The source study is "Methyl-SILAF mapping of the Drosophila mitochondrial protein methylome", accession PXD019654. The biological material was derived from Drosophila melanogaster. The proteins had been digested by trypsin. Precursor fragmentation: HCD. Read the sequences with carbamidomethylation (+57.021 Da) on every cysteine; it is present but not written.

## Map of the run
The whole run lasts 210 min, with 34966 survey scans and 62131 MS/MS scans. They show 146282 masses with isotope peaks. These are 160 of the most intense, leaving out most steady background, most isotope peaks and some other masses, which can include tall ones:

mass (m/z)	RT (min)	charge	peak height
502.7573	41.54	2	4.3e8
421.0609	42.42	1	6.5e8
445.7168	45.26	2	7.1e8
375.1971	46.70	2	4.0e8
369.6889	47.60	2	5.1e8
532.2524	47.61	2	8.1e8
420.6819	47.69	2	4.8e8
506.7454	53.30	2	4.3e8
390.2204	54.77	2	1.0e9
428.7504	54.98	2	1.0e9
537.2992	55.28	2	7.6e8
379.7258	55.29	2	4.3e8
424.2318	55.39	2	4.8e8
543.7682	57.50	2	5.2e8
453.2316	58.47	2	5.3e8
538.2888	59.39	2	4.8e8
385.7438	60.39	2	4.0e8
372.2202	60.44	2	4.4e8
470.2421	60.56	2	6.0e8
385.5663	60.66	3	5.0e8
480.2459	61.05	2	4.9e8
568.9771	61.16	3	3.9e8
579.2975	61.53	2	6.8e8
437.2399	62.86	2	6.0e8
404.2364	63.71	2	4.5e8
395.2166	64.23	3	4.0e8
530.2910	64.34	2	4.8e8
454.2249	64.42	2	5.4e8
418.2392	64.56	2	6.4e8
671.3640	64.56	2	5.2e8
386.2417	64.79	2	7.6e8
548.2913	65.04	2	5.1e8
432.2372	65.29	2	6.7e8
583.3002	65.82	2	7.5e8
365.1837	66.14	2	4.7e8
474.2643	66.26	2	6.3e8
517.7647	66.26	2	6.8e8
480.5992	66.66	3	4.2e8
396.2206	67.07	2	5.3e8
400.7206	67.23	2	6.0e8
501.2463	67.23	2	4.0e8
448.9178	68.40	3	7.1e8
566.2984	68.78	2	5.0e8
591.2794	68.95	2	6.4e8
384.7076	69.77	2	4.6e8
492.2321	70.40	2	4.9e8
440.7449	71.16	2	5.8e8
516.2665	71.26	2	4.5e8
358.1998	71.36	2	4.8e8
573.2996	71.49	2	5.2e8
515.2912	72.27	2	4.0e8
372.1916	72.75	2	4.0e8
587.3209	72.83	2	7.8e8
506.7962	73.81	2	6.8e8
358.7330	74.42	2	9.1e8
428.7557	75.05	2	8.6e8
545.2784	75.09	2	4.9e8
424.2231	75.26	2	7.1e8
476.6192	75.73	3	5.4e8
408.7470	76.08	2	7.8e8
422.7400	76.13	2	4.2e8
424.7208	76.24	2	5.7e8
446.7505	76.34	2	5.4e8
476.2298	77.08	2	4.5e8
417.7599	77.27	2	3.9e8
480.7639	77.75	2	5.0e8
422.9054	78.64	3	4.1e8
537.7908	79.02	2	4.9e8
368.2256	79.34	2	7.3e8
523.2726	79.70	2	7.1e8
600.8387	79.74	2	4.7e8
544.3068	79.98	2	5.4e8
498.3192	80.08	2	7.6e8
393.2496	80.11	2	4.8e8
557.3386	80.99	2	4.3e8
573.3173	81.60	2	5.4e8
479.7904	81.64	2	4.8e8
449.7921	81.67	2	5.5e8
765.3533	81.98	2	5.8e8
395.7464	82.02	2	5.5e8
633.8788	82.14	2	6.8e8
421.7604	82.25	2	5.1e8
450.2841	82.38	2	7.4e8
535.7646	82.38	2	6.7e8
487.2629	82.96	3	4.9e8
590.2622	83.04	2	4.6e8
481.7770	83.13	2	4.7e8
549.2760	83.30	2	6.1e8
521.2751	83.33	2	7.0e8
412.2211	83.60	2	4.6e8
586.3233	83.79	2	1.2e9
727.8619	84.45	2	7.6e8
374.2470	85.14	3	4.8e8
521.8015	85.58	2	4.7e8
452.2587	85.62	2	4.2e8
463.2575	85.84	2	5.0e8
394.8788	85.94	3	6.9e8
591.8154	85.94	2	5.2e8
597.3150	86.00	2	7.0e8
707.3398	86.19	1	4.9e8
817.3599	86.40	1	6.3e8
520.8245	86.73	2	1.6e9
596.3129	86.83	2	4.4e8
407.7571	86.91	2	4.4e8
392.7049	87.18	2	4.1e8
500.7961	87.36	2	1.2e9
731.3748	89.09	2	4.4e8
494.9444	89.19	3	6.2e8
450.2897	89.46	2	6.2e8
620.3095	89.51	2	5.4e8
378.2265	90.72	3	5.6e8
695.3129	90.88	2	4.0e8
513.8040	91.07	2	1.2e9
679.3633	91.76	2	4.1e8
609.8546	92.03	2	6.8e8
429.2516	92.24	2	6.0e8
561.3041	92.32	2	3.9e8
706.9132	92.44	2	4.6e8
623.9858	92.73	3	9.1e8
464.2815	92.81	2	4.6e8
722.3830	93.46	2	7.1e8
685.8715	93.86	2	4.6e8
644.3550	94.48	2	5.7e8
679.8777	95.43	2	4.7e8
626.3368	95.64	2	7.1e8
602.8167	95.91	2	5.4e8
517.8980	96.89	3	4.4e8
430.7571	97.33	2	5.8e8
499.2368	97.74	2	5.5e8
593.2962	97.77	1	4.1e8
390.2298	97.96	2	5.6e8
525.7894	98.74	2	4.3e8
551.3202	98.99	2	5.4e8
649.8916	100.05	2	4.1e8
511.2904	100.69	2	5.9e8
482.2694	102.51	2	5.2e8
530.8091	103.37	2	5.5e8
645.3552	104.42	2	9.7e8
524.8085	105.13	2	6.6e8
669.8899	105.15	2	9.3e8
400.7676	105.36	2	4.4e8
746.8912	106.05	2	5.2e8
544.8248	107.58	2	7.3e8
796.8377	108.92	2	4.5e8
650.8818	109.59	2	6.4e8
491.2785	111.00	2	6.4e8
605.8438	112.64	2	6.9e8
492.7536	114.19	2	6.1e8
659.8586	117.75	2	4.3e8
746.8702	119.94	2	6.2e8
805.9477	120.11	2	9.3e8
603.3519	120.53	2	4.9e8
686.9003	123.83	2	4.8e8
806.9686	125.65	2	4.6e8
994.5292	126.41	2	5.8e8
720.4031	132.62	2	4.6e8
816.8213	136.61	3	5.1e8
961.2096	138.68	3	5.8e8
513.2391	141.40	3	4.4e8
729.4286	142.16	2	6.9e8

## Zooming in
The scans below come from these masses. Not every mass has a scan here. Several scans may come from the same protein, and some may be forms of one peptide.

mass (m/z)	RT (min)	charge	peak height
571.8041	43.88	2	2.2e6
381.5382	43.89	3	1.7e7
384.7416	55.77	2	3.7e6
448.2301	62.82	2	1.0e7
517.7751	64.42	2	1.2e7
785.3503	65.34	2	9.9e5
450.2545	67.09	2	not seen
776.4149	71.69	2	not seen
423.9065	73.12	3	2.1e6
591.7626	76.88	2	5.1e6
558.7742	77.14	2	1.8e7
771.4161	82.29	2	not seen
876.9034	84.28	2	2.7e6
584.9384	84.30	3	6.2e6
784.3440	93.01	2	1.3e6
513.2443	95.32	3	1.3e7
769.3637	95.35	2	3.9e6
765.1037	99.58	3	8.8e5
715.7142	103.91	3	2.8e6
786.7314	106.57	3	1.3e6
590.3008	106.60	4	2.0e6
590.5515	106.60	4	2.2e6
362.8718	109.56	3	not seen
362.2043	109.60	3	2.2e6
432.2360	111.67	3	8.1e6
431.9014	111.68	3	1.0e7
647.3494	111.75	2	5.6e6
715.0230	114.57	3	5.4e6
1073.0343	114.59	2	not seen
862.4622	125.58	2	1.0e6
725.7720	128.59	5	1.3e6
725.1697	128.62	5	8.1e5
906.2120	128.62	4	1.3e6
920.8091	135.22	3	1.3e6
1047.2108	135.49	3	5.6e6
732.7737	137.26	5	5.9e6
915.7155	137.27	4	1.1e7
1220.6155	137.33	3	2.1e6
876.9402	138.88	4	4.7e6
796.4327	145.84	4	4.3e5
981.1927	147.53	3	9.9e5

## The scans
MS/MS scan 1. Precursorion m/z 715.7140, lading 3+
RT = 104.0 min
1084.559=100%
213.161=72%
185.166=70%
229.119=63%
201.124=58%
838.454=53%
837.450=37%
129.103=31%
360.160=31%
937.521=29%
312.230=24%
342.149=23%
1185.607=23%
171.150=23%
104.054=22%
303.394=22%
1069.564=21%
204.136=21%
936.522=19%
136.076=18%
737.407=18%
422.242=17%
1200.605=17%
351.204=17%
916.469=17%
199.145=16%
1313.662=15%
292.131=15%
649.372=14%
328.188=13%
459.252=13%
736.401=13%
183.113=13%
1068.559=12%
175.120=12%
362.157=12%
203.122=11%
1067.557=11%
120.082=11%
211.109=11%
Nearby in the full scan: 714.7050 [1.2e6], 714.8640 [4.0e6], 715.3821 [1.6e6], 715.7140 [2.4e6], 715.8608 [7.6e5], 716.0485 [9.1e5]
Interpreted peaks: 120.082 F immonium | 136.076 Y immonium | 175.120 y1 | 185.166 a2 | 213.161 b2 | 312.230 b3 | 328.188 int. VVE | 459.252 y3 | 916.469 y7 | 1084.559 y9 | 1185.607 y10 | 1313.662 y11
Peptide candidates:
- LVVVEYQQTPASQELHFR selected as M+1: 0.90
From: Beta-galactosidase (Ect3, Q9VGE7)

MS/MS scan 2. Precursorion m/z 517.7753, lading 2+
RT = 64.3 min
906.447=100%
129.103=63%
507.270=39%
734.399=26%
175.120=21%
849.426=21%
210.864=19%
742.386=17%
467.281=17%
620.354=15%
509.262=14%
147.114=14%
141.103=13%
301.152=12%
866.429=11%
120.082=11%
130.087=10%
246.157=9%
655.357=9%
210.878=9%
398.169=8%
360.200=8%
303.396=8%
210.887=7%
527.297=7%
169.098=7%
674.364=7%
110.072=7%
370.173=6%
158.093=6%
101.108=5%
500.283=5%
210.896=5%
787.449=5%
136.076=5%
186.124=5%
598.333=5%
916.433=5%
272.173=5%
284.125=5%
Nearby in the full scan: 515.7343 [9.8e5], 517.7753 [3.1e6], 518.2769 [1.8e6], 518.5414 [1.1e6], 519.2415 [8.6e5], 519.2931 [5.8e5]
Interpreted peaks: 101.108 a1 | 120.082 F immonium | 158.093 y1-NH3 | 169.098 b2-NH3 | 175.120 y1 | 186.124 b2 | 246.157 y2 | 284.125 b3-NH3 | 301.152 b3 | 360.200 y3 | 398.169 b4-NH3 | 507.270 y4 | 509.262 parent-NH3^2 | 620.354 y5 | 734.399 y6 | 849.426 y7 | 906.447 y8
Peptide candidates:
- KGDNIFNAR: 0.99
From: Elongation factor G, mitochondrial (mEFG1, Q9VM33)

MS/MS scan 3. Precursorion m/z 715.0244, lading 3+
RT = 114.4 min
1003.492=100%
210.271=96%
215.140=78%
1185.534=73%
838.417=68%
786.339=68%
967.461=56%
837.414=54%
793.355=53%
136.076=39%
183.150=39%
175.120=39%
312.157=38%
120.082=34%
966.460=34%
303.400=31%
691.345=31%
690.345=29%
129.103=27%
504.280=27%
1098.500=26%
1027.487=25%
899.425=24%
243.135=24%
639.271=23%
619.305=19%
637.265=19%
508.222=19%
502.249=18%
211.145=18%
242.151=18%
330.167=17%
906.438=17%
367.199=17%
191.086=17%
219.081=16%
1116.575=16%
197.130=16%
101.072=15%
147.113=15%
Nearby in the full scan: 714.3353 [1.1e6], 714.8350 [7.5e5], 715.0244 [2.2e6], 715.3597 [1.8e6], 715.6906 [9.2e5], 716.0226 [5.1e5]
Interpreted peaks: 101.072 Q immonium | 120.082 F immonium | 129.103 y1-H2O | 147.113 y1 | 502.249 y9^2 | 508.222 y4 | 637.265 y5 | 639.271 b6 | 786.339 b7 | 793.355 y7 | 899.425 b8 | 906.438 y8 | 1003.492 y9 | 1027.487 b9 | 1116.575 y10
Peptide candidates:
- MNHNAAFIQLPIGVESNCK: 0.99
From: Elongation factor G, mitochondrial (mEFG1, Q9VM33)
Apparently also in the isolation window: ELSMEFADITDR, 2+, precursor 713.83. Ions: 175.120 y1 | 243.135 b2 | 330.167 b3 | 504.280 y4 | 619.305 y5 | 690.345 y6 | 837.414 y7 | 966.460 y8

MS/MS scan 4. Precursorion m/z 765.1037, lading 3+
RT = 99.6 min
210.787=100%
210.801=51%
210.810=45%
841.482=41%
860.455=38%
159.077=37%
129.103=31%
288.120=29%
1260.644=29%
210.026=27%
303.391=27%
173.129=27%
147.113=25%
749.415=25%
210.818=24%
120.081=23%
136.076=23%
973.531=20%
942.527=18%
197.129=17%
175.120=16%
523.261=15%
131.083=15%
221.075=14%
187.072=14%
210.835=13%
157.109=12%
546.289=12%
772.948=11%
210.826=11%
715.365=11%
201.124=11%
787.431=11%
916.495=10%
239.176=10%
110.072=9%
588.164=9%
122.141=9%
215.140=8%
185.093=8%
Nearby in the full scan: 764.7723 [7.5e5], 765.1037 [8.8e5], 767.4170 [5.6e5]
Interpreted peaks: none
Peptide candidates: unassigned

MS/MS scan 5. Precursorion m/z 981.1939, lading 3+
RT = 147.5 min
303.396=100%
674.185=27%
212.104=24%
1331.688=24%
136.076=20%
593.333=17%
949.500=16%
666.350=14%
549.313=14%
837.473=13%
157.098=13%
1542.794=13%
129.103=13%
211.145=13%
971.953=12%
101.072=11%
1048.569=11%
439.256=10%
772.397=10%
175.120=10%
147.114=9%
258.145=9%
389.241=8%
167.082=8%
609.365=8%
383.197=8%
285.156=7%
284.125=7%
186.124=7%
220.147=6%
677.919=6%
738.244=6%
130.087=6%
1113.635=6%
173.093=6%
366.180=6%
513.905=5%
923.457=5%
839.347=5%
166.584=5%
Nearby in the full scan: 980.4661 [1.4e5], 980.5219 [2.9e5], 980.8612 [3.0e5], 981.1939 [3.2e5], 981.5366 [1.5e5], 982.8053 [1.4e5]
Interpreted peaks: 101.072 Q immonium | 129.103 a2 | 130.087 y1-NH3 | 136.076 Y immonium | 147.114 y1 | 157.098 b2 | 258.145 y2-H2O | 284.125 int. PGE | 285.156 b3 | 366.180 int. PNPG | 383.197 int. PGEV | 389.241 y3 | 439.256 int. PLLD | 593.333 y5 | 609.365 int. PLLDAV | 666.350 y12^2 | 949.500 y8 | 1048.569 y9 | 1331.688 y12 | 1542.794 y14
Peptide candidates:
- GVQPLLDAVLDYLPNPGEVENLGFIEK selected as M+2: 0.85
From: Elongation factor G, mitochondrial (mEFG1, Q9VM33)

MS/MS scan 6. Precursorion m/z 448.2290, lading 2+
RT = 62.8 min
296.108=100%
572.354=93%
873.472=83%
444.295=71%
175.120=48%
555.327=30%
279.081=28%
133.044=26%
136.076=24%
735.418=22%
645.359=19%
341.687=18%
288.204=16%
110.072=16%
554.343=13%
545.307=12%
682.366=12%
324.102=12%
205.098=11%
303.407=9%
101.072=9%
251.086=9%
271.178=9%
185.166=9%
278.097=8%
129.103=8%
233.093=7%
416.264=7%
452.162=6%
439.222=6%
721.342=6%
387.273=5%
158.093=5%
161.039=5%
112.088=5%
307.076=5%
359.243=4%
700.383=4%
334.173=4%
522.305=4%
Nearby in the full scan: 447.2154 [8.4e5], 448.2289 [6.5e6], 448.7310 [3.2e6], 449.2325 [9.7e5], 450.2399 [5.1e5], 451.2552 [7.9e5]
Interpreted peaks: 101.072 Q immonium | 112.088 R-NH3 immonium | 133.044 a1 | 136.076 Y immonium | 158.093 y1-NH3 | 175.120 y1 | 271.178 y2-NH3 | 288.204 y2 | 296.108 a2 | 324.102 b2 | 387.273 y3 | 439.222 parent-H2O^2 | 444.295 y4 | 452.162 b3 | 555.327 y5-NH3 | 572.354 y5 | 721.342 b6 | 735.418 y6
Peptide candidates:
- CYQGVLR: 0.99
From: Elongation factor G, mitochondrial (mEFG1, Q9VM33)

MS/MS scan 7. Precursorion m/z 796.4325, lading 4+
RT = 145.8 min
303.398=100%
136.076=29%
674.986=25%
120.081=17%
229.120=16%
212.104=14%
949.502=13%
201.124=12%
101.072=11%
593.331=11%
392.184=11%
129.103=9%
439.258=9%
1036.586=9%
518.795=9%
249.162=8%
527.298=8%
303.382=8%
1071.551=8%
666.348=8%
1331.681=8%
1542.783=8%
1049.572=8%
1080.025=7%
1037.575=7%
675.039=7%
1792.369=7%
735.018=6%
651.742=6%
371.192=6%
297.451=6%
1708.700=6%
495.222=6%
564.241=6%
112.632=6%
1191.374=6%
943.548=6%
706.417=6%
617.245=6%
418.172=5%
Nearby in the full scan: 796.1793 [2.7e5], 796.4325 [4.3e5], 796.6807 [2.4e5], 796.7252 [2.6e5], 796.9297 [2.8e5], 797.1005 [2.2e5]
Interpreted peaks: 101.072 Q immonium | 120.081 F immonium | 129.103 y1-H2O | 136.076 Y immonium | 392.184 int. LDY | 439.258 int. PLLD | 495.222 int. PNPGE | 518.795 b10^2 | 527.298 b5 | 593.331 y5 | 666.348 y12^2 | 706.417 y6 | 949.502 y8 | 1036.586 b10 | 1331.681 y12 | 1542.783 y14
Peptide candidates:
- NKGVQPLLDAVLDYLPNPGEVENLGFIEK selected as M+1: 0.90
From: Elongation factor G, mitochondrial (mEFG1, Q9VM33)

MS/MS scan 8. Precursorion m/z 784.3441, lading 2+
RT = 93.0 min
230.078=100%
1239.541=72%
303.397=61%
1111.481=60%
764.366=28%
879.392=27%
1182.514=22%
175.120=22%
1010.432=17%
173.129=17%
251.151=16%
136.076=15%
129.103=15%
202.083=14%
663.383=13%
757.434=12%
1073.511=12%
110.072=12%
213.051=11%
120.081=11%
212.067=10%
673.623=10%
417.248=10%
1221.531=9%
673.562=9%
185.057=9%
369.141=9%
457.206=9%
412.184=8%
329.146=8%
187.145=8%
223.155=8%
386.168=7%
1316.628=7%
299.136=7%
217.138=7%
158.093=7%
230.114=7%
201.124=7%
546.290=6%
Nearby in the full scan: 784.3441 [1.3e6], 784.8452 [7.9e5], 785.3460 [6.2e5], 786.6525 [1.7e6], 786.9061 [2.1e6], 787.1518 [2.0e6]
Interpreted peaks: 158.093 y1-NH3 | 175.120 y1 | 202.083 a2 | 212.067 b2-H2O | 213.051 b2-NH3 | 230.078 b2 | 230.114 int. GAT | 329.146 b3 | 369.141 b4-NH3 | 386.168 b4 | 417.248 y3 | 457.206 b5 | 546.290 y4 | 764.366 y6 | 879.392 y7 | 1010.432 y8 | 1111.481 y9 | 1182.514 y10 | 1221.531 y11-H2O | 1239.541 y11
Peptide candidates:
- DNVGATMDSMELER: 0.99
From: Elongation factor G, mitochondrial (mEFG1, Q9VM33)

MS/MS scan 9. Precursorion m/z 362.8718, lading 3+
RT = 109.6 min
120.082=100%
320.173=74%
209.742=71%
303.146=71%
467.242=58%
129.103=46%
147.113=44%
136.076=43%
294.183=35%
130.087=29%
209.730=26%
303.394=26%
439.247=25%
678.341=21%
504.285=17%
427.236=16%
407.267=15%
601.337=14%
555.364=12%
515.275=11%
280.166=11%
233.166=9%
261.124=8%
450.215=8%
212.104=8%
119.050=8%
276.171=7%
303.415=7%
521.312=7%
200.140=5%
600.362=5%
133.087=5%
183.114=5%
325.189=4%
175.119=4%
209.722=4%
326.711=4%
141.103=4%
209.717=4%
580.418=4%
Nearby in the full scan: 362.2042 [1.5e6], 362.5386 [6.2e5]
Interpreted peaks: 120.082 F immonium | 129.103 y1-H2O | 130.087 y1-NH3 | 136.076 Y immonium | 147.113 y1 | 212.104 int. PN | 276.171 y2-H2O | 294.183 y2 | 303.146 b2-NH3 | 320.173 b2 | 325.189 int. PNL | 407.267 y3 | 439.247 a3 | 450.215 b3-NH3 | 467.242 b3 | 504.285 y4-NH3 | 515.275 int. RFPN | 521.312 y4 | 601.337 y5-NH3 | 678.341 b5
Peptide candidates:
- YRFPNLFK selected as M+2: 0.99
From: Short-chain dehydrogenase/reductase 3 (Ldsdh1, Q8SWZ9)

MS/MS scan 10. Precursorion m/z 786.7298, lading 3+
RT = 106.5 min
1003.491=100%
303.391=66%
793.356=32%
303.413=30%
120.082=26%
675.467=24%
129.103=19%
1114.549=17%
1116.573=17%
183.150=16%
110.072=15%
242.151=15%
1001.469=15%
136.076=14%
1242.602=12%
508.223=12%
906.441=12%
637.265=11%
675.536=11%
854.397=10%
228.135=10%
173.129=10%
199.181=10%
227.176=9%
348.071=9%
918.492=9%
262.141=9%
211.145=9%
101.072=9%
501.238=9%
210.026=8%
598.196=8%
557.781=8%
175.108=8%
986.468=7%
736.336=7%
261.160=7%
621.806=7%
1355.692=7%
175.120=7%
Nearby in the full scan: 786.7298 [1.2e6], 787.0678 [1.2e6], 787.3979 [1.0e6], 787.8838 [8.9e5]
Against scan 3, the neutral mass is about 215.12 Da heavier. The peaks in common include that scan's y4, y5, y7, y8, y9 and y10. Moved by the same mass: scan 3's b6 to 854.397 (b8 here), b7 to 1001.469 (b9 here), b8 to 1114.549 (b10 here), b9 to 1242.602 (b11 here).
Interpreted peaks: 101.072 Q immonium | 110.072 H immonium | 120.082 F immonium | 129.103 y1-H2O | 183.150 int. LP-CO | 211.145 int. LP | 242.151 int. IQ | 261.160 int. FI | 501.238 b9^2 | 508.223 y4 | 557.781 b10^2 | 621.806 b11^2 | 637.265 y5 | 736.336 y6 | 793.356 y7 | 854.397 b8 | 906.441 y8 | 986.468 y9-NH3 | 1001.469 b9 | 1003.491 y9 | 1114.549 b10 | 1116.573 y10 | 1242.602 b11 | 1355.692 b12
Peptide candidates:
- SKMNHNAAFIQLPIGVESNCK: 0.99
From: Elongation factor G, mitochondrial (mEFG1, Q9VM33)

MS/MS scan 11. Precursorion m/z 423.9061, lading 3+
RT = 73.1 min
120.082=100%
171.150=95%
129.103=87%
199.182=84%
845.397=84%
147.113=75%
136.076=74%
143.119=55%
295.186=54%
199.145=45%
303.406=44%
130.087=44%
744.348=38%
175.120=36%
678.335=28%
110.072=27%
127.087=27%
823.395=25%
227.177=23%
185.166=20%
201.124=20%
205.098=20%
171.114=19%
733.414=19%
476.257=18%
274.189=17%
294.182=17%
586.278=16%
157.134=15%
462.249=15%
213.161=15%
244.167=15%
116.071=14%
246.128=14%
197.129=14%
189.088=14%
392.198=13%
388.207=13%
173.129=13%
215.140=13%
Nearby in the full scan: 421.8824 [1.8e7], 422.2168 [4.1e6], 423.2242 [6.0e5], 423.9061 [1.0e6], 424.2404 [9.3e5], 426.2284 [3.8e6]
Interpreted peaks: 110.072 H immonium | 129.103 y1-H2O | 130.087 y1-NH3 | 147.113 y1 | 171.150 a2 | 199.145 b2 | 392.198 y4 | 586.278 y6 | 744.348 y8 | 845.397 y9
Peptide candidates:
- VVLITGTGHGMGK: 0.99
From: Short-chain dehydrogenase/reductase 3 (Ldsdh1, Q8SWZ9)

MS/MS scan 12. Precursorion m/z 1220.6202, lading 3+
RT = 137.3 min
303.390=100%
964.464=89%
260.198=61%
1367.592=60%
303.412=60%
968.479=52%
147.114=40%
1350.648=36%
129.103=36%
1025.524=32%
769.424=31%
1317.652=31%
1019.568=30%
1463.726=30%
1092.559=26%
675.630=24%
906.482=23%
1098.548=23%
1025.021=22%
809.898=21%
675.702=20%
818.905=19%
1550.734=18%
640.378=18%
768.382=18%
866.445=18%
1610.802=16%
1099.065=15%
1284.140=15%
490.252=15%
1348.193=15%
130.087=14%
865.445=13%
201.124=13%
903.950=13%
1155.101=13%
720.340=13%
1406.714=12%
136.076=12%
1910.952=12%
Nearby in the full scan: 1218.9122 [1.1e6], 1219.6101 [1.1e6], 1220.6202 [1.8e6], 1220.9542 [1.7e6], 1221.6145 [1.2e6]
Interpreted peaks: 129.103 y1-H2O | 130.087 y1-NH3 | 147.114 y1 | 201.124 int. LS | 260.198 y2 | 490.252 y4 | 640.378 b5 | 720.340 y6 | 768.382 b13^2 | 769.424 b6 | 809.898 b14-H2O^2 | 818.905 b14^2 | 866.445 b15-H2O^2 | 903.950 b16^2 | 906.482 b7 | 964.464 y8 | 968.479 b17^2 | 1019.568 b8 | 1025.021 b18^2 | 1025.524 b18^2+i | 1092.559 y9 | 1098.548 b19^2 | 1155.101 b20^2 | 1284.140 b22^2 | 1348.193 b23^2 | 1350.648 y11 | 1406.714 b12 | 1463.726 y12 | 1610.802 y13
Peptide candidates:
- RQELIEHLSNADETLGELFLEEKPFTEDDIK selected as M+1: 0.99
From: Elongation factor G, mitochondrial (mEFG1, Q9VM33)

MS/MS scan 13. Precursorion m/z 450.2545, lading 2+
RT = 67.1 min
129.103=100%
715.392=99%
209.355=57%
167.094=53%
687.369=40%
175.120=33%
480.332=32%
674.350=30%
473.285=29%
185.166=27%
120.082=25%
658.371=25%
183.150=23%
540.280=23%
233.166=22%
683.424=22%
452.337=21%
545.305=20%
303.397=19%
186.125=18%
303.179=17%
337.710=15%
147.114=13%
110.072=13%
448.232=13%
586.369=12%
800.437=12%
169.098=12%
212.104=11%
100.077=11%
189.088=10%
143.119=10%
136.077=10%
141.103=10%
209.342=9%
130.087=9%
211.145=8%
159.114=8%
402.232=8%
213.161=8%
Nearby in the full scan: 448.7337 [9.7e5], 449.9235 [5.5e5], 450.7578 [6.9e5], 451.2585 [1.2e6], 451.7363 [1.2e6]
Interpreted peaks: 175.120 y1 | 189.088 a2 | 473.285 y4 | 586.369 y5 | 683.424 y6
Peptide candidates:
- DTPILNAR: 0.80
From: Beta-galactosidase (Ect3, Q9VGE7), if the peptide is right

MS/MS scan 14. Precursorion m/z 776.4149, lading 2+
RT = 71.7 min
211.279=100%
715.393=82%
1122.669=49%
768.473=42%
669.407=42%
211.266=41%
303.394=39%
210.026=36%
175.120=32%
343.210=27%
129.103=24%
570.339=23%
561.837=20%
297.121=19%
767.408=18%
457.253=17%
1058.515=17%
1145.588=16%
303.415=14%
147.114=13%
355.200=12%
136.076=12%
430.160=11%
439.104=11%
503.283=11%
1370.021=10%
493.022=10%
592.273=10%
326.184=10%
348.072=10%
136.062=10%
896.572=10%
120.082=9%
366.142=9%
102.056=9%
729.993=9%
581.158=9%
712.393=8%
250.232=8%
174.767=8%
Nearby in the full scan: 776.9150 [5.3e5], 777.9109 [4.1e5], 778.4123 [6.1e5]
Interpreted peaks: 102.056 a1 | 175.120 y1 | 297.121 b3-H2O | 326.184 y3-NH3 | 343.210 y3 | 355.200 int. PEK | 430.160 b4 | 457.253 y4 | 561.837 y10^2 | 570.339 y5 | 669.407 y6 | 767.408 parent-H2O^2 | 768.473 y7 | 896.572 y8 | 1122.669 y10
Peptide candidates:
- EGQDPEKVVLNPAR: 0.99
From: Elongation factor G, mitochondrial (mEFG1, Q9VM33)

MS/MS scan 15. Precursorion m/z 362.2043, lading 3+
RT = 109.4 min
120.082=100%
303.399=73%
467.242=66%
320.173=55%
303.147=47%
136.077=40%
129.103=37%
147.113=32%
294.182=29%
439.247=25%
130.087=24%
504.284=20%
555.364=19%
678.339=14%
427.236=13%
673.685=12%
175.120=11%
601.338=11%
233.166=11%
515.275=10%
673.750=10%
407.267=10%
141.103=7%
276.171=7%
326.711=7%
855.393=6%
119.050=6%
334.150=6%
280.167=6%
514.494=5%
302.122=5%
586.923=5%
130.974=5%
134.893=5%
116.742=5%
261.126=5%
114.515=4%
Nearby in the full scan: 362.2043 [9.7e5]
Interpreted peaks: 120.082 F immonium | 129.103 y1-H2O | 130.087 y1-NH3 | 136.077 Y immonium | 147.113 y1 | 276.171 y2-H2O | 294.182 y2 | 303.147 b2-NH3 | 320.173 b2 | 407.267 y3 | 439.247 a3 | 467.242 b3 | 504.284 y4-NH3 | 515.275 int. RFPN | 601.338 y5-NH3 | 678.339 b5
Peptide candidates:
- YRFPNLFK: 0.95
From: Short-chain dehydrogenase/reductase 3 (Ldsdh1, Q8SWZ9)

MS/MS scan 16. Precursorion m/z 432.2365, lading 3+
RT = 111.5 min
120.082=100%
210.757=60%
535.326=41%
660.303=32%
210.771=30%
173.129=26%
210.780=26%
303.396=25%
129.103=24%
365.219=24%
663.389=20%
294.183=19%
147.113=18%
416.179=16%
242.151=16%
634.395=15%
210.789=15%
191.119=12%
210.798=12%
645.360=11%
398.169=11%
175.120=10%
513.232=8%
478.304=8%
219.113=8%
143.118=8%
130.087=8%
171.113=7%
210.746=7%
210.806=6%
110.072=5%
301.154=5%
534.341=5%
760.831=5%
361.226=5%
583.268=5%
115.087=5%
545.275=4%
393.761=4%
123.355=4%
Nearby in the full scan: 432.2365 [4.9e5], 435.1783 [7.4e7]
Interpreted peaks: 120.082 F immonium | 129.103 y1-H2O | 130.087 y1-NH3 | 143.118 int. GL-CO | 147.113 y1 | 171.113 int. GL | 191.119 int. AF-CO | 219.113 int. AF | 242.151 int. GLA | 294.183 y2 | 301.154 b3 | 365.219 y3 | 398.169 b4-H2O | 416.179 b4 | 478.304 y4 | 513.232 b5 | 535.326 y5 | 634.395 y6 | 660.303 b6
Peptide candidates:
- DGKDPFVGLAFK selected as M+1: 0.99
From: Elongation factor G, mitochondrial (mEFG1, Q9VM33)

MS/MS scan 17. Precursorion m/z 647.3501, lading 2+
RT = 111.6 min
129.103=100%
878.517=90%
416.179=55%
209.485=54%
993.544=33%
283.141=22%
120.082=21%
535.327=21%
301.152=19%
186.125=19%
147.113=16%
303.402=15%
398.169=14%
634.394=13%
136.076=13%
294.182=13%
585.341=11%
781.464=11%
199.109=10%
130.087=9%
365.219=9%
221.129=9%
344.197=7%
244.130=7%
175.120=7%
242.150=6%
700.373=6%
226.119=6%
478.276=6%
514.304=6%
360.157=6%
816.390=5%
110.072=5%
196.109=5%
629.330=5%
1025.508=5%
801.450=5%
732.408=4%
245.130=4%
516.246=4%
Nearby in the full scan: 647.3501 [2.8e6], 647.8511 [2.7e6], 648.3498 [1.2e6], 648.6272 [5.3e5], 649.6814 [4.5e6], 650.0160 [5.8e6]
Interpreted peaks: 120.082 F immonium | 129.103 y1-H2O | 130.087 y1-NH3 | 147.113 y1 | 186.125 int. GK | 242.150 int. GLA | 244.130 int. KD | 245.130 int. PF | 283.141 b3-H2O | 294.182 y2 | 301.152 b3 | 344.197 int. PFV | 360.157 int. DPF | 365.219 y3 | 398.169 b4-H2O | 416.179 b4 | 514.304 int. PFVGL | 535.327 y5 | 585.341 int. PFVGLA | 634.394 y6 | 781.464 y7 | 816.390 b8 | 878.517 y8 | 993.544 y9
Peptide candidates:
- DGKDPFVGLAFK: 0.99
From: Elongation factor G, mitochondrial (mEFG1, Q9VM33)

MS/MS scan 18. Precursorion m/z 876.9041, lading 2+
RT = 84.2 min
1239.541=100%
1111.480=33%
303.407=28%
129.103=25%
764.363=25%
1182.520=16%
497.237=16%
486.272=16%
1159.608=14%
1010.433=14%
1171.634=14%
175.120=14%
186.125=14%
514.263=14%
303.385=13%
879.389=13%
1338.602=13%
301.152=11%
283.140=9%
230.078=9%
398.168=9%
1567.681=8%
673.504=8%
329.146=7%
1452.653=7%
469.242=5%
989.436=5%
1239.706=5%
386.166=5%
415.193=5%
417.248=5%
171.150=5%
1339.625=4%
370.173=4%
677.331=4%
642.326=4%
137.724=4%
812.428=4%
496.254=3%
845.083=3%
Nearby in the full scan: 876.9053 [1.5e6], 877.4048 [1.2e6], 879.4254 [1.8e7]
Compared with scan 8, the neutral mass is about 185.12 Da heavier. Recurring here: scan 8's y1, y3, y6, y7, y8, y9, y10 and y11. Moved by the same mass: scan 8's b2 to 415.193 (b4 here), b3 to 514.263 (b5 here), b5 to 642.326 (b7 here).
Interpreted peaks: 175.120 y1 | 186.125 b2 | 230.078 int. DN | 283.140 b3-H2O | 301.152 b3 | 329.146 int. DNV | 386.166 int. DNVG | 398.168 b4-NH3 | 415.193 b4 | 417.248 y3 | 486.272 a5 | 496.254 b5-H2O | 497.237 b5-NH3 | 514.263 b5 | 642.326 b7 | 677.331 y5 | 764.363 y6 | 879.389 y7 | 989.436 b10 | 1010.433 y8 | 1111.480 y9 | 1182.520 y10 | 1239.541 y11 | 1338.602 y12 | 1452.653 y13 | 1567.681 y14
Peptide candidates:
- GKDNVGATMDSMELER: 0.99
From: Elongation factor G, mitochondrial (mEFG1, Q9VM33)

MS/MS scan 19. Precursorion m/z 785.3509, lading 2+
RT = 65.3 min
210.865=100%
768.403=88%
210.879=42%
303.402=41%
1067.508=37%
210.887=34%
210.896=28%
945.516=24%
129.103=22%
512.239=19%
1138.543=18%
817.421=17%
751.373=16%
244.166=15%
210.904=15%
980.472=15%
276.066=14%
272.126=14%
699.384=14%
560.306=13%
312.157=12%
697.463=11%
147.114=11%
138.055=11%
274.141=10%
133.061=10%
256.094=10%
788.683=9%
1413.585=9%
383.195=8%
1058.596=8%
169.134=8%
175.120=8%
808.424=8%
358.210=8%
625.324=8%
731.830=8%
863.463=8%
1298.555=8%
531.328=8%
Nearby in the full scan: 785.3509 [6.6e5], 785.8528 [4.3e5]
Interpreted peaks: 129.103 a2 | 147.114 y1 | 244.166 y2 | 272.126 b3 | 358.210 y3 | 560.306 y5 | 808.424 y7 | 980.472 y9 | 1067.508 y10 | 1138.543 y11
Peptide candidates:
- GVDCASGDTFTTNPK: 0.99
From: Elongation factor G, mitochondrial (mEFG1, Q9VM33)

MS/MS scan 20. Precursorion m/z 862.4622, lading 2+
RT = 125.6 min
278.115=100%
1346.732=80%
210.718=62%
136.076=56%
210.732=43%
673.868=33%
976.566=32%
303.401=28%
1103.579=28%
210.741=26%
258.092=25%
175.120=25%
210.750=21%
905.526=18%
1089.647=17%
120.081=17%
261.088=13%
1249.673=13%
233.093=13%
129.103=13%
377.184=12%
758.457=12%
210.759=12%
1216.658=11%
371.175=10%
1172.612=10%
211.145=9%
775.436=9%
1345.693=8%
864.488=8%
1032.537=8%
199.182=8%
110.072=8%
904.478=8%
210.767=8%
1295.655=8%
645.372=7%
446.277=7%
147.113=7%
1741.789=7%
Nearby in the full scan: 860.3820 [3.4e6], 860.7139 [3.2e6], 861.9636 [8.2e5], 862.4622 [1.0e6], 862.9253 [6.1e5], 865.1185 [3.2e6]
Interpreted peaks: 120.081 F immonium | 136.076 Y immonium | 175.120 y1 | 258.092 int. PC | 261.088 b2-NH3 | 278.115 b2 | 371.175 int. PCL | 377.184 b3 | 645.372 y5 | 673.868 y11^2 | 758.457 y6 | 905.526 y7 | 976.566 y8 | 1089.647 y9 | 1249.673 y10 | 1346.732 y11
Peptide candidates:
- YNVPCLAFINKLDR selected as M+1: 0.99
From: Elongation factor G, mitochondrial (mEFG1, Q9VM33)

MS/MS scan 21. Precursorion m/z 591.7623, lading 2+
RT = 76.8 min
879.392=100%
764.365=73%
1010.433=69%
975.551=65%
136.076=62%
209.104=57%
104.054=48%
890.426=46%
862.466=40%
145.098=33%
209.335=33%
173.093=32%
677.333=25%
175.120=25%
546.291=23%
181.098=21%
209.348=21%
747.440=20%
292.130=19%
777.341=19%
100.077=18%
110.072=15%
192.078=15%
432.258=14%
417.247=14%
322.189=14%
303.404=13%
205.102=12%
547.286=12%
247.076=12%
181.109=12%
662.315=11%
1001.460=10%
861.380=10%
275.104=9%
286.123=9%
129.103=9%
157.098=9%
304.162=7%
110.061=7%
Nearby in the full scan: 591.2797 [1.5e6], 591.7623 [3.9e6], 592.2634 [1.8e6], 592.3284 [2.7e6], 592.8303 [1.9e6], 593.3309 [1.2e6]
Against scan 8, this peptide measures about 385.16 Da lighter. Recurring here: that scan's y1, y3, y4, y6, y7 and y8.
Interpreted peaks: 104.054 M immonium | 145.098 a2 | 173.093 b2 | 175.120 y1 | 247.076 int. MD | 286.123 b3-H2O | 304.162 y2 | 417.247 y3 | 546.291 y4 | 677.333 y5 | 764.365 y6 | 861.380 y7-H2O | 879.392 y7 | 1010.433 y8
Peptide candidates:
- ATMDSMELER: 0.99
From: Elongation factor G, mitochondrial (mEFG1, Q9VM33)

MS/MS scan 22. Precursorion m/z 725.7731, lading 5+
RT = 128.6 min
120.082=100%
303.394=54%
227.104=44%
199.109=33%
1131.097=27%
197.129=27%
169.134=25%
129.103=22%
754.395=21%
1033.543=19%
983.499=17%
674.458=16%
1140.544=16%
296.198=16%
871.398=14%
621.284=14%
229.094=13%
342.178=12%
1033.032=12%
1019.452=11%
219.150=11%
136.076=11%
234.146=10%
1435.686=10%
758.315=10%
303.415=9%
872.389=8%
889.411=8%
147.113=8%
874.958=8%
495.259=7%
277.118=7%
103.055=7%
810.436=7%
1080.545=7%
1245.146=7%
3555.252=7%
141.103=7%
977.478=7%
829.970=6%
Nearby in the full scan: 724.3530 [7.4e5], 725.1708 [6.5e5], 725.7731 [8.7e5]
Interpreted peaks: 120.082 F immonium | 129.103 y1-H2O | 147.113 y1 | 169.134 int. VP-CO | 197.129 int. VP | 199.109 int. PE-CO | 227.104 int. PE | 229.094 b2 | 234.146 y2 | 296.198 int. PVV | 342.178 b3 | 495.259 y4 | 754.395 y20^3 | 758.315 b7-H2O | 871.398 b8-H2O | 872.389 b8-NH3 | 889.411 b8 | 983.499 y17^2 | 1019.452 b9-NH3 | 1033.032 y18^2 | 1033.543 y18^2+i | 1131.097 y20^2 | 1435.686 y12
Peptide candidates:
- NNLSMESIFVPEPVVSMAIKPNNTKDRDNFSK selected as M+3: 0.90
From: Elongation factor G, mitochondrial (mEFG1, Q9VM33)

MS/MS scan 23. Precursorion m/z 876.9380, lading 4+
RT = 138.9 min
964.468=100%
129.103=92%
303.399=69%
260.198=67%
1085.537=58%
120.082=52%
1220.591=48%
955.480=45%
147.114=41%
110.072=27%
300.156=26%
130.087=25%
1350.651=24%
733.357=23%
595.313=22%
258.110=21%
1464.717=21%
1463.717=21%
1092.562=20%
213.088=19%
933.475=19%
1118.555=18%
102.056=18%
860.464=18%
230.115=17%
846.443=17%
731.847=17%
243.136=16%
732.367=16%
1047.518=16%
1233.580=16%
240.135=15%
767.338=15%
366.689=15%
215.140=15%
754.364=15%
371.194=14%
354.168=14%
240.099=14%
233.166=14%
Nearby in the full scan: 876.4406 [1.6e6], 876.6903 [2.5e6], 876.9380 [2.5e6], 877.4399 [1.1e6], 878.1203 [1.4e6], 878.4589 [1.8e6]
Interpreted peaks: 102.056 E immonium | 110.072 H immonium | 120.082 F immonium | 129.103 y1-H2O | 130.087 y1-NH3 | 147.114 y1 | 215.140 int. TL | 230.115 a2 | 240.099 b2-H2O | 243.136 int. EL | 258.110 b2 | 260.198 y2 | 300.156 int. LGE | 354.168 b3-NH3 | 366.689 b6-H2O^2 | 371.194 b3 | 595.313 b5-H2O | 731.847 b13-H2O^2 | 732.367 y12^2 | 733.357 b6-NH3 | 846.443 b7-NH3 | 933.475 b8-NH3 | 955.480 y16^2 | 964.468 y8 | 1047.518 b9-NH3 | 1092.562 y9 | 1118.555 b10-NH3 | 1233.580 b11-NH3 | 1350.651 y11
Peptide candidates:
- QELIEHLSNADETLGELFLEEKPFTEDDIK selected as M+2: 0.80
- QELIEHLSN[Deamidated]ADETLGELFLEEKPFTEDDIK selected as M+1: 0.10
A deamidated peptide is hard to tell from a heavier isotope of the unmodified one.
From: Elongation factor G, mitochondrial (mEFG1, Q9VM33)

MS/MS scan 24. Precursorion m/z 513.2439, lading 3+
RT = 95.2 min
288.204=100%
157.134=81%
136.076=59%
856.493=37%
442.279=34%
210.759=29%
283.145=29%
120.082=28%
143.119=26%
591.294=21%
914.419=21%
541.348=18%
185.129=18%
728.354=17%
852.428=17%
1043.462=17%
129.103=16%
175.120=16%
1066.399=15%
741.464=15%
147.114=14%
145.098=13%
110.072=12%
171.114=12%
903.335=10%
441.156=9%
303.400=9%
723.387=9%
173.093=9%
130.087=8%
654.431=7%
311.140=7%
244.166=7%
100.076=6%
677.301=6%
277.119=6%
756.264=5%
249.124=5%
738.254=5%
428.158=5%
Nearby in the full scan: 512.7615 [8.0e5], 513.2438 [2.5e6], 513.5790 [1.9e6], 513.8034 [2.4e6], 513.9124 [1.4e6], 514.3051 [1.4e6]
Interpreted peaks: 110.072 H immonium | 120.082 F immonium | 136.076 Y immonium | 157.134 a2 | 175.120 y1 | 185.129 b2 | 249.124 int. FE-CO | 277.119 int. FE | 283.145 int. YF-CO | 288.204 y2 | 311.140 int. YF | 441.156 int. HGMD | 591.294 y5 | 677.301 y11^2 | 728.354 y6 | 914.419 y8 | 1043.462 y9
Peptide candidates:
- AIYFEGEHGMDIR: 0.99
From: Elongation factor G, mitochondrial (mEFG1, Q9VM33)
Apparently also in the isolation window: AVDSLVPIGR, 2+, precursor 513.80. Ions: 171.114 b2 | 442.279 y4 | 541.348 y5 | 654.431 y6 | 741.464 y7 | 856.493 y8

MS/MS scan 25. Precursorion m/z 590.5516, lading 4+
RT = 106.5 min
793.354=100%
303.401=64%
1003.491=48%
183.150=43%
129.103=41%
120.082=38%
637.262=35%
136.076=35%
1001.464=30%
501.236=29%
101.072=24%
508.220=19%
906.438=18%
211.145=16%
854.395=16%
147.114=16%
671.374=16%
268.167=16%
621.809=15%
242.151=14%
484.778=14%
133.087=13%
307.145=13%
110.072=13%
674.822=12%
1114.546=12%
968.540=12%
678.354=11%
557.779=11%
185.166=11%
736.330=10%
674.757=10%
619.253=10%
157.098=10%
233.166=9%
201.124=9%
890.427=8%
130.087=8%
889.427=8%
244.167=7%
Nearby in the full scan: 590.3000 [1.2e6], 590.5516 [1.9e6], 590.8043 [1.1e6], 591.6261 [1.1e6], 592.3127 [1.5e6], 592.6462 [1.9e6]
Interpreted peaks: 101.072 Q immonium | 110.072 H immonium | 120.082 F immonium | 129.103 y1-H2O | 130.087 y1-NH3 | 147.114 y1 | 157.098 int. GV | 183.150 int. LP-CO | 211.145 int. LP | 242.151 int. IQ | 268.167 int. PIG | 307.145 y2 | 501.236 b9^2 | 508.220 y4 | 557.779 b10^2 | 619.253 y5-H2O | 621.809 b11^2 | 637.262 y5 | 678.354 b12^2 | 736.330 y6 | 793.354 y7 | 854.395 b8 | 906.438 y8 | 1001.464 b9 | 1003.491 y9 | 1114.546 b10
Peptide candidates:
- SKMNHNAAFIQLPIGVESNCK selected as M+1: 0.99
From: Elongation factor G, mitochondrial (mEFG1, Q9VM33)

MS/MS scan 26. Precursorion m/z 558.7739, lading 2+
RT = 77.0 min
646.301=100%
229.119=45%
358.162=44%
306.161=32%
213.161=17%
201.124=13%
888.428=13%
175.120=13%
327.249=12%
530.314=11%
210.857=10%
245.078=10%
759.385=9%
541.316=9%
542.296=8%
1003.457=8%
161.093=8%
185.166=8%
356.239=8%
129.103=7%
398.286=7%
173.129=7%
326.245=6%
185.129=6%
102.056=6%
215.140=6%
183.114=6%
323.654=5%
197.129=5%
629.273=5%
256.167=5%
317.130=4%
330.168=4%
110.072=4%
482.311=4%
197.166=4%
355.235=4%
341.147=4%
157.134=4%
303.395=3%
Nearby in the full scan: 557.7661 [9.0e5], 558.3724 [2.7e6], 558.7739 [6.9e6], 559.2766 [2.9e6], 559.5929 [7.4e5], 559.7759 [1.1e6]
Interpreted peaks: 102.056 E immonium | 175.120 y1 | 201.124 a2 | 229.119 b2 | 245.078 int. DE | 306.161 y2 | 323.654 y5^2 | 330.168 a3 | 341.147 int. PQD | 358.162 b3 | 629.273 y5-NH3 | 646.301 y5 | 759.385 y6 | 888.428 y7 | 1003.457 y8
Peptide candidates:
- LDEIPQDMR: 0.99
From: Elongation factor G, mitochondrial (mEFG1, Q9VM33)

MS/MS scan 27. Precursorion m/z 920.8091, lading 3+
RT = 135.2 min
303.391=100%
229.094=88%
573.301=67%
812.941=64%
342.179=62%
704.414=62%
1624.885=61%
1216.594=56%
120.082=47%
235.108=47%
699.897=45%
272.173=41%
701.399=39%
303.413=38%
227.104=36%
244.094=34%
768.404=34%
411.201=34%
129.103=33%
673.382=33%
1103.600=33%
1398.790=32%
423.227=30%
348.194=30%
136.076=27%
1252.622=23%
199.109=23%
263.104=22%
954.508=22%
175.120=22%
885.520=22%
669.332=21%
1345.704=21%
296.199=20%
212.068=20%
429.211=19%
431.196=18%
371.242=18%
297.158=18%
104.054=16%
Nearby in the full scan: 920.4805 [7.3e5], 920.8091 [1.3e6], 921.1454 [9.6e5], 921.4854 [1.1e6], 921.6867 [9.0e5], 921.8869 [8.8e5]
Interpreted peaks: 104.054 M immonium | 120.082 F immonium | 129.103 y1-H2O | 199.109 int. PE-CO | 212.068 b2-NH3 | 227.104 int. PE | 229.094 b2 | 296.199 int. PVV | 342.179 b3 | 348.194 int. SIF | 411.201 b4-H2O | 423.227 int. VPEP | 429.211 b4 | 573.301 y5 | 699.897 y13^2 | 701.399 y6 | 812.941 y15^2 | 885.520 y8 | 1103.600 y10 | 1398.790 y13 | 1624.885 y15
Peptide candidates:
- NNLSMESIFVPEPVVSMAIKPNNTK selected as M+1: 0.90
From: Elongation factor G, mitochondrial (mEFG1, Q9VM33)

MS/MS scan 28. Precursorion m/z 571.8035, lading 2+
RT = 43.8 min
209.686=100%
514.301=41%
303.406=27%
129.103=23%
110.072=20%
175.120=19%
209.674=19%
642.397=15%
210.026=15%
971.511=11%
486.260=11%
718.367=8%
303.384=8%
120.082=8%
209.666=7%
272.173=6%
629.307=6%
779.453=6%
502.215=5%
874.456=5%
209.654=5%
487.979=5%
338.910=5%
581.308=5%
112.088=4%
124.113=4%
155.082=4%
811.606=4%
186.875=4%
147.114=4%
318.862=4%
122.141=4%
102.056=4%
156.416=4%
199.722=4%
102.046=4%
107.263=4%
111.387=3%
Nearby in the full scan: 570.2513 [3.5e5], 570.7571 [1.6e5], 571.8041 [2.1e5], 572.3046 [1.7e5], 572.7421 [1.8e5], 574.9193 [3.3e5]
Interpreted peaks: 102.056 E immonium | 110.072 H immonium | 112.088 R-NH3 immonium | 120.082 F immonium | 175.120 y1 | 514.301 y4 | 629.307 b5 | 642.397 y5 | 779.453 y6
Peptide candidates:
- FSEHKPIER: 0.98
From: Elongation factor G, mitochondrial (mEFG1, Q9VM33)

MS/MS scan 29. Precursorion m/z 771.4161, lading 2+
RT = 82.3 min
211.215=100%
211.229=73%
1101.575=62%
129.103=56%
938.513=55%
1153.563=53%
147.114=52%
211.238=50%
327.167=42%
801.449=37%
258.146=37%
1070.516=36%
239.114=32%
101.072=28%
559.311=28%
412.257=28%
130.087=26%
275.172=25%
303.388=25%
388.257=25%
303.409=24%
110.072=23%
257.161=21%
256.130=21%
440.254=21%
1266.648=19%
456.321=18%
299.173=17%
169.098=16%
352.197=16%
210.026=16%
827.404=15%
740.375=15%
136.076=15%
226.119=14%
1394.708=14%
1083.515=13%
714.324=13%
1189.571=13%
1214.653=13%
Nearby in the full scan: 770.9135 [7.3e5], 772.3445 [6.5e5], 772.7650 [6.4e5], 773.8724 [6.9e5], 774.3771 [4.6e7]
Interpreted peaks: 101.072 Q immonium | 110.072 H immonium | 129.103 y1-H2O | 130.087 y1-NH3 | 136.076 Y immonium | 147.114 y1 | 169.098 int. PA | 226.119 int. GPA | 256.130 b3 | 257.161 y2-H2O | 258.146 y2-NH3 | 275.172 y2 | 299.173 a4 | 327.167 b4 | 388.257 y3 | 412.257 a5 | 440.254 b5 | 740.375 b7 | 801.449 y7 | 938.513 y8 | 1101.575 y9 | 1153.563 b11 | 1214.653 y10 | 1266.648 b12 | 1394.708 b13
Peptide candidates:
- TGPAIYHGQLDIQK selected as M+1: 0.99
From: Beta-galactosidase (Ect3, Q9VGE7)

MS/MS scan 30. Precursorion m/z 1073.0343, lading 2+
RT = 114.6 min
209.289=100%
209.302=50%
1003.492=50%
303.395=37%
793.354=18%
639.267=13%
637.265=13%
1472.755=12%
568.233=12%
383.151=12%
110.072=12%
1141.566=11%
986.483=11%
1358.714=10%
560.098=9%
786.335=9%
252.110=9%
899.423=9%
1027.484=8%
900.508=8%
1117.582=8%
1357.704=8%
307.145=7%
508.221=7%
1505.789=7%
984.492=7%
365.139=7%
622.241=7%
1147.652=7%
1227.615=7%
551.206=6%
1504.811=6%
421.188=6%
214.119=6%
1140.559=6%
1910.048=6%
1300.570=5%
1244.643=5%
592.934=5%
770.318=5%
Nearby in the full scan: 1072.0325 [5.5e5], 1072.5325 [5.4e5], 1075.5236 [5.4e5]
Interpreted peaks: 110.072 H immonium | 252.110 int. NH | 307.145 y2 | 365.139 b3-H2O | 383.151 b3 | 421.188 y3 | 508.221 y4 | 551.206 b5-NH3 | 568.233 b5 | 622.241 b6-NH3 | 637.265 y5 | 639.267 b6 | 786.335 b7 | 793.354 y7 | 899.423 b8 | 1003.492 y9 | 1027.484 b9 | 1140.559 b10 | 1141.566 b10+i | 1227.615 y11-NH3 | 1244.643 y11
Peptide candidates:
- MNHNAAFIQLPIGVESNCK selected as M+2: 0.99
From: Elongation factor G, mitochondrial (mEFG1, Q9VM33)

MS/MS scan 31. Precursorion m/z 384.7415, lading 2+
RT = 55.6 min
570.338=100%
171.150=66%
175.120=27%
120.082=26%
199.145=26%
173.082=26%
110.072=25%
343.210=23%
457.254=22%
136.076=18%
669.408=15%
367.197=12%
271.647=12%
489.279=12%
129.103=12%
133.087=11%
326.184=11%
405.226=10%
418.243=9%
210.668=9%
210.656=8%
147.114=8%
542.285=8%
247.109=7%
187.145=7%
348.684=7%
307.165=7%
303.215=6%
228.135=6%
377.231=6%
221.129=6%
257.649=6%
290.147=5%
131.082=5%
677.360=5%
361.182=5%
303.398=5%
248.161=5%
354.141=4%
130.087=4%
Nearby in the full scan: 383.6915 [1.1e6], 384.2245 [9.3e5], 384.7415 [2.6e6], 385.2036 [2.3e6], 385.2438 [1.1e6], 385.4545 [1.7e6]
Compared with scan 14, the neutral mass is about 783.35 Da lighter. Shared peaks include scan 14's y1, y3, y4, y5 and y6.
Interpreted peaks: 171.150 a2 | 175.120 y1 | 199.145 b2 | 228.135 int. LN | 326.184 y3-NH3 | 343.210 y3 | 457.254 y4 | 570.338 y5 | 669.408 y6
Peptide candidates:
- VVLNPAR: 0.99
From: Elongation factor G, mitochondrial (mEFG1, Q9VM33)
Apparently also in the isolation window: RTFHATFSTADRK, 4+, precursor 385.20. Ions: 147.114 y1 | 303.215 y2 | 405.226 b3 | 418.243 y3 | 489.279 y4 | 542.285 b4 | 677.360 y6

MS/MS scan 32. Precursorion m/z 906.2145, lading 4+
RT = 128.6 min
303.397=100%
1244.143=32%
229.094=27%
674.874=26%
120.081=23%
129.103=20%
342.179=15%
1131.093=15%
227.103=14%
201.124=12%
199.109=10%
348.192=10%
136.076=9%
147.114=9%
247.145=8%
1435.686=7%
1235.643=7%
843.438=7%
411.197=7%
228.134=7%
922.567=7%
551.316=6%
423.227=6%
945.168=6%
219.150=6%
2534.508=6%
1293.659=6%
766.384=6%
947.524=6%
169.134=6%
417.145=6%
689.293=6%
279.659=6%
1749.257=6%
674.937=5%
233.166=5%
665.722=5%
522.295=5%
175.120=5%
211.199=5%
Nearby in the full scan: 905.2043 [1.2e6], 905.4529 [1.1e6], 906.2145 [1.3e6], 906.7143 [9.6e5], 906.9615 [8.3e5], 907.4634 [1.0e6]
Interpreted peaks: 120.081 F immonium | 129.103 y1-H2O | 147.114 y1 | 229.094 b2 | 342.179 b3 | 348.192 int. SIF | 411.197 b4-H2O | 423.227 int. VPEP | 522.295 int. PEPVV | 689.293 b6 | 766.384 y6 | 1131.093 y20^2 | 1244.143 y22^2 | 1435.686 y12
Peptide candidates:
- NNLSMESIFVPEPVVSMAIKPNNTKDRDNFSK: 0.90
From: Elongation factor G, mitochondrial (mEFG1, Q9VM33)

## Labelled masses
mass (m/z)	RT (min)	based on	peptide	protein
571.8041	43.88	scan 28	FSEHKPIER	mEFG1
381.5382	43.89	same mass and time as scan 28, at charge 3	FSEHKPIER	mEFG1
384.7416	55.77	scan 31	VVLNPAR	mEFG1
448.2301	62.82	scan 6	CYQGVLR	mEFG1
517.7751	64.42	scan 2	KGDNIFNAR	mEFG1
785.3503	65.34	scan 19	GVDCASGDTFTTNPK	mEFG1
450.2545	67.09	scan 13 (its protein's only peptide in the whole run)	DTPILNAR (uncertain)	Ect3, if the peptide is right (rests on one peptide)
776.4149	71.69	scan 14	EGQDPEKVVLNPAR	mEFG1
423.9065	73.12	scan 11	VVLITGTGHGMGK	Ldsdh1
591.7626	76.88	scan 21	ATMDSMELER	mEFG1
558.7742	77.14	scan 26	LDEIPQDMR	mEFG1
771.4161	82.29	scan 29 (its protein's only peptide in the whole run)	TGPAIYHGQLDIQK selected as M+1	Ect3 (rests on one peptide)
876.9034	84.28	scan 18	GKDNVGATMDSMELER	mEFG1
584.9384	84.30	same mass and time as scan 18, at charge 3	GKDNVGATMDSMELER	mEFG1
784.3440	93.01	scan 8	DNVGATMDSMELER	mEFG1
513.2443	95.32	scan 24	AIYFEGEHGMDIR	mEFG1
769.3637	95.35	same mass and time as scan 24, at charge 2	AIYFEGEHGMDIR	mEFG1
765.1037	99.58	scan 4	not assigned	-
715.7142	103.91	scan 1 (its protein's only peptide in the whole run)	LVVVEYQQTPASQELHFR selected as M+1	Ect3 (rests on one peptide)
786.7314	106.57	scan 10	SKMNHNAAFIQLPIGVESNCK	mEFG1
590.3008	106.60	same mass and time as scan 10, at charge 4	SKMNHNAAFIQLPIGVESNCK	mEFG1
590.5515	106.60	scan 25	SKMNHNAAFIQLPIGVESNCK selected as M+1	mEFG1
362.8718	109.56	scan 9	YRFPNLFK selected as M+2	Ldsdh1
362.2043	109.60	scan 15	YRFPNLFK	Ldsdh1
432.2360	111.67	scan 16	DGKDPFVGLAFK selected as M+1	mEFG1
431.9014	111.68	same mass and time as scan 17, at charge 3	DGKDPFVGLAFK	mEFG1
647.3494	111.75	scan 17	DGKDPFVGLAFK	mEFG1
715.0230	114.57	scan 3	MNHNAAFIQLPIGVESNCK	mEFG1
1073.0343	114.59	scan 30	MNHNAAFIQLPIGVESNCK selected as M+2	mEFG1
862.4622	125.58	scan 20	YNVPCLAFINKLDR selected as M+1	mEFG1
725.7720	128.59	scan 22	NNLSMESIFVPEPVVSMAIKPNNTKDRDNFSK selected as M+3	mEFG1
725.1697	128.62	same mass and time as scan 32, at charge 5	NNLSMESIFVPEPVVSMAIKPNNTKDRDNFSK	mEFG1
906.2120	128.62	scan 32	NNLSMESIFVPEPVVSMAIKPNNTKDRDNFSK	mEFG1
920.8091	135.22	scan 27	NNLSMESIFVPEPVVSMAIKPNNTK selected as M+1	mEFG1
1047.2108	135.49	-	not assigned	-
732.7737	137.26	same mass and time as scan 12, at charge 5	RQELIEHLSNADETLGELFLEEKPFTEDDIK selected as M+1	mEFG1
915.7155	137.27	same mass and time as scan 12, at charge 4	RQELIEHLSNADETLGELFLEEKPFTEDDIK selected as M+1	mEFG1
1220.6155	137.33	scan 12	RQELIEHLSNADETLGELFLEEKPFTEDDIK selected as M+1	mEFG1
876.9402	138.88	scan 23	QELIEHLSNADETLGELFLEEKPFTEDDIK selected as M+2 (uncertain)	mEFG1
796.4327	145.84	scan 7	NKGVQPLLDAVLDYLPNPGEVENLGFIEK selected as M+1	mEFG1
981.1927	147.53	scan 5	GVQPLLDAVLDYLPNPGEVENLGFIEK selected as M+2	mEFG1

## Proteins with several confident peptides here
- Scans 1 and 29: 2 peptides of Beta-galactosidase (Ect3, Q9VGE7). These scans cover residues 544-557 and 610-627 of its 637 residues. Scan 13 may belong here too.
- Scans 2, 3, 5, 6, 7, 8, 10, 12, 14, 16, 17, 18, 19, 20, 21, 22, 23, 24, 25, 26, 27, 28, 30, 31 and 32: 21 peptides of Elongation factor G, mitochondrial (mEFG1, Q9VM33). These scans cover residues 33-41, 77-92, 161-174, 188-208, 218-239, 246-276, 299-353, 367-382 and 416-462 of its 745 residues.
- Scans 9, 11 and 15: 2 peptides of Short-chain dehydrogenase/reductase 3 (Ldsdh1, Q8SWZ9). These scans cover residues 60-72 and 254-261 of its 320 residues.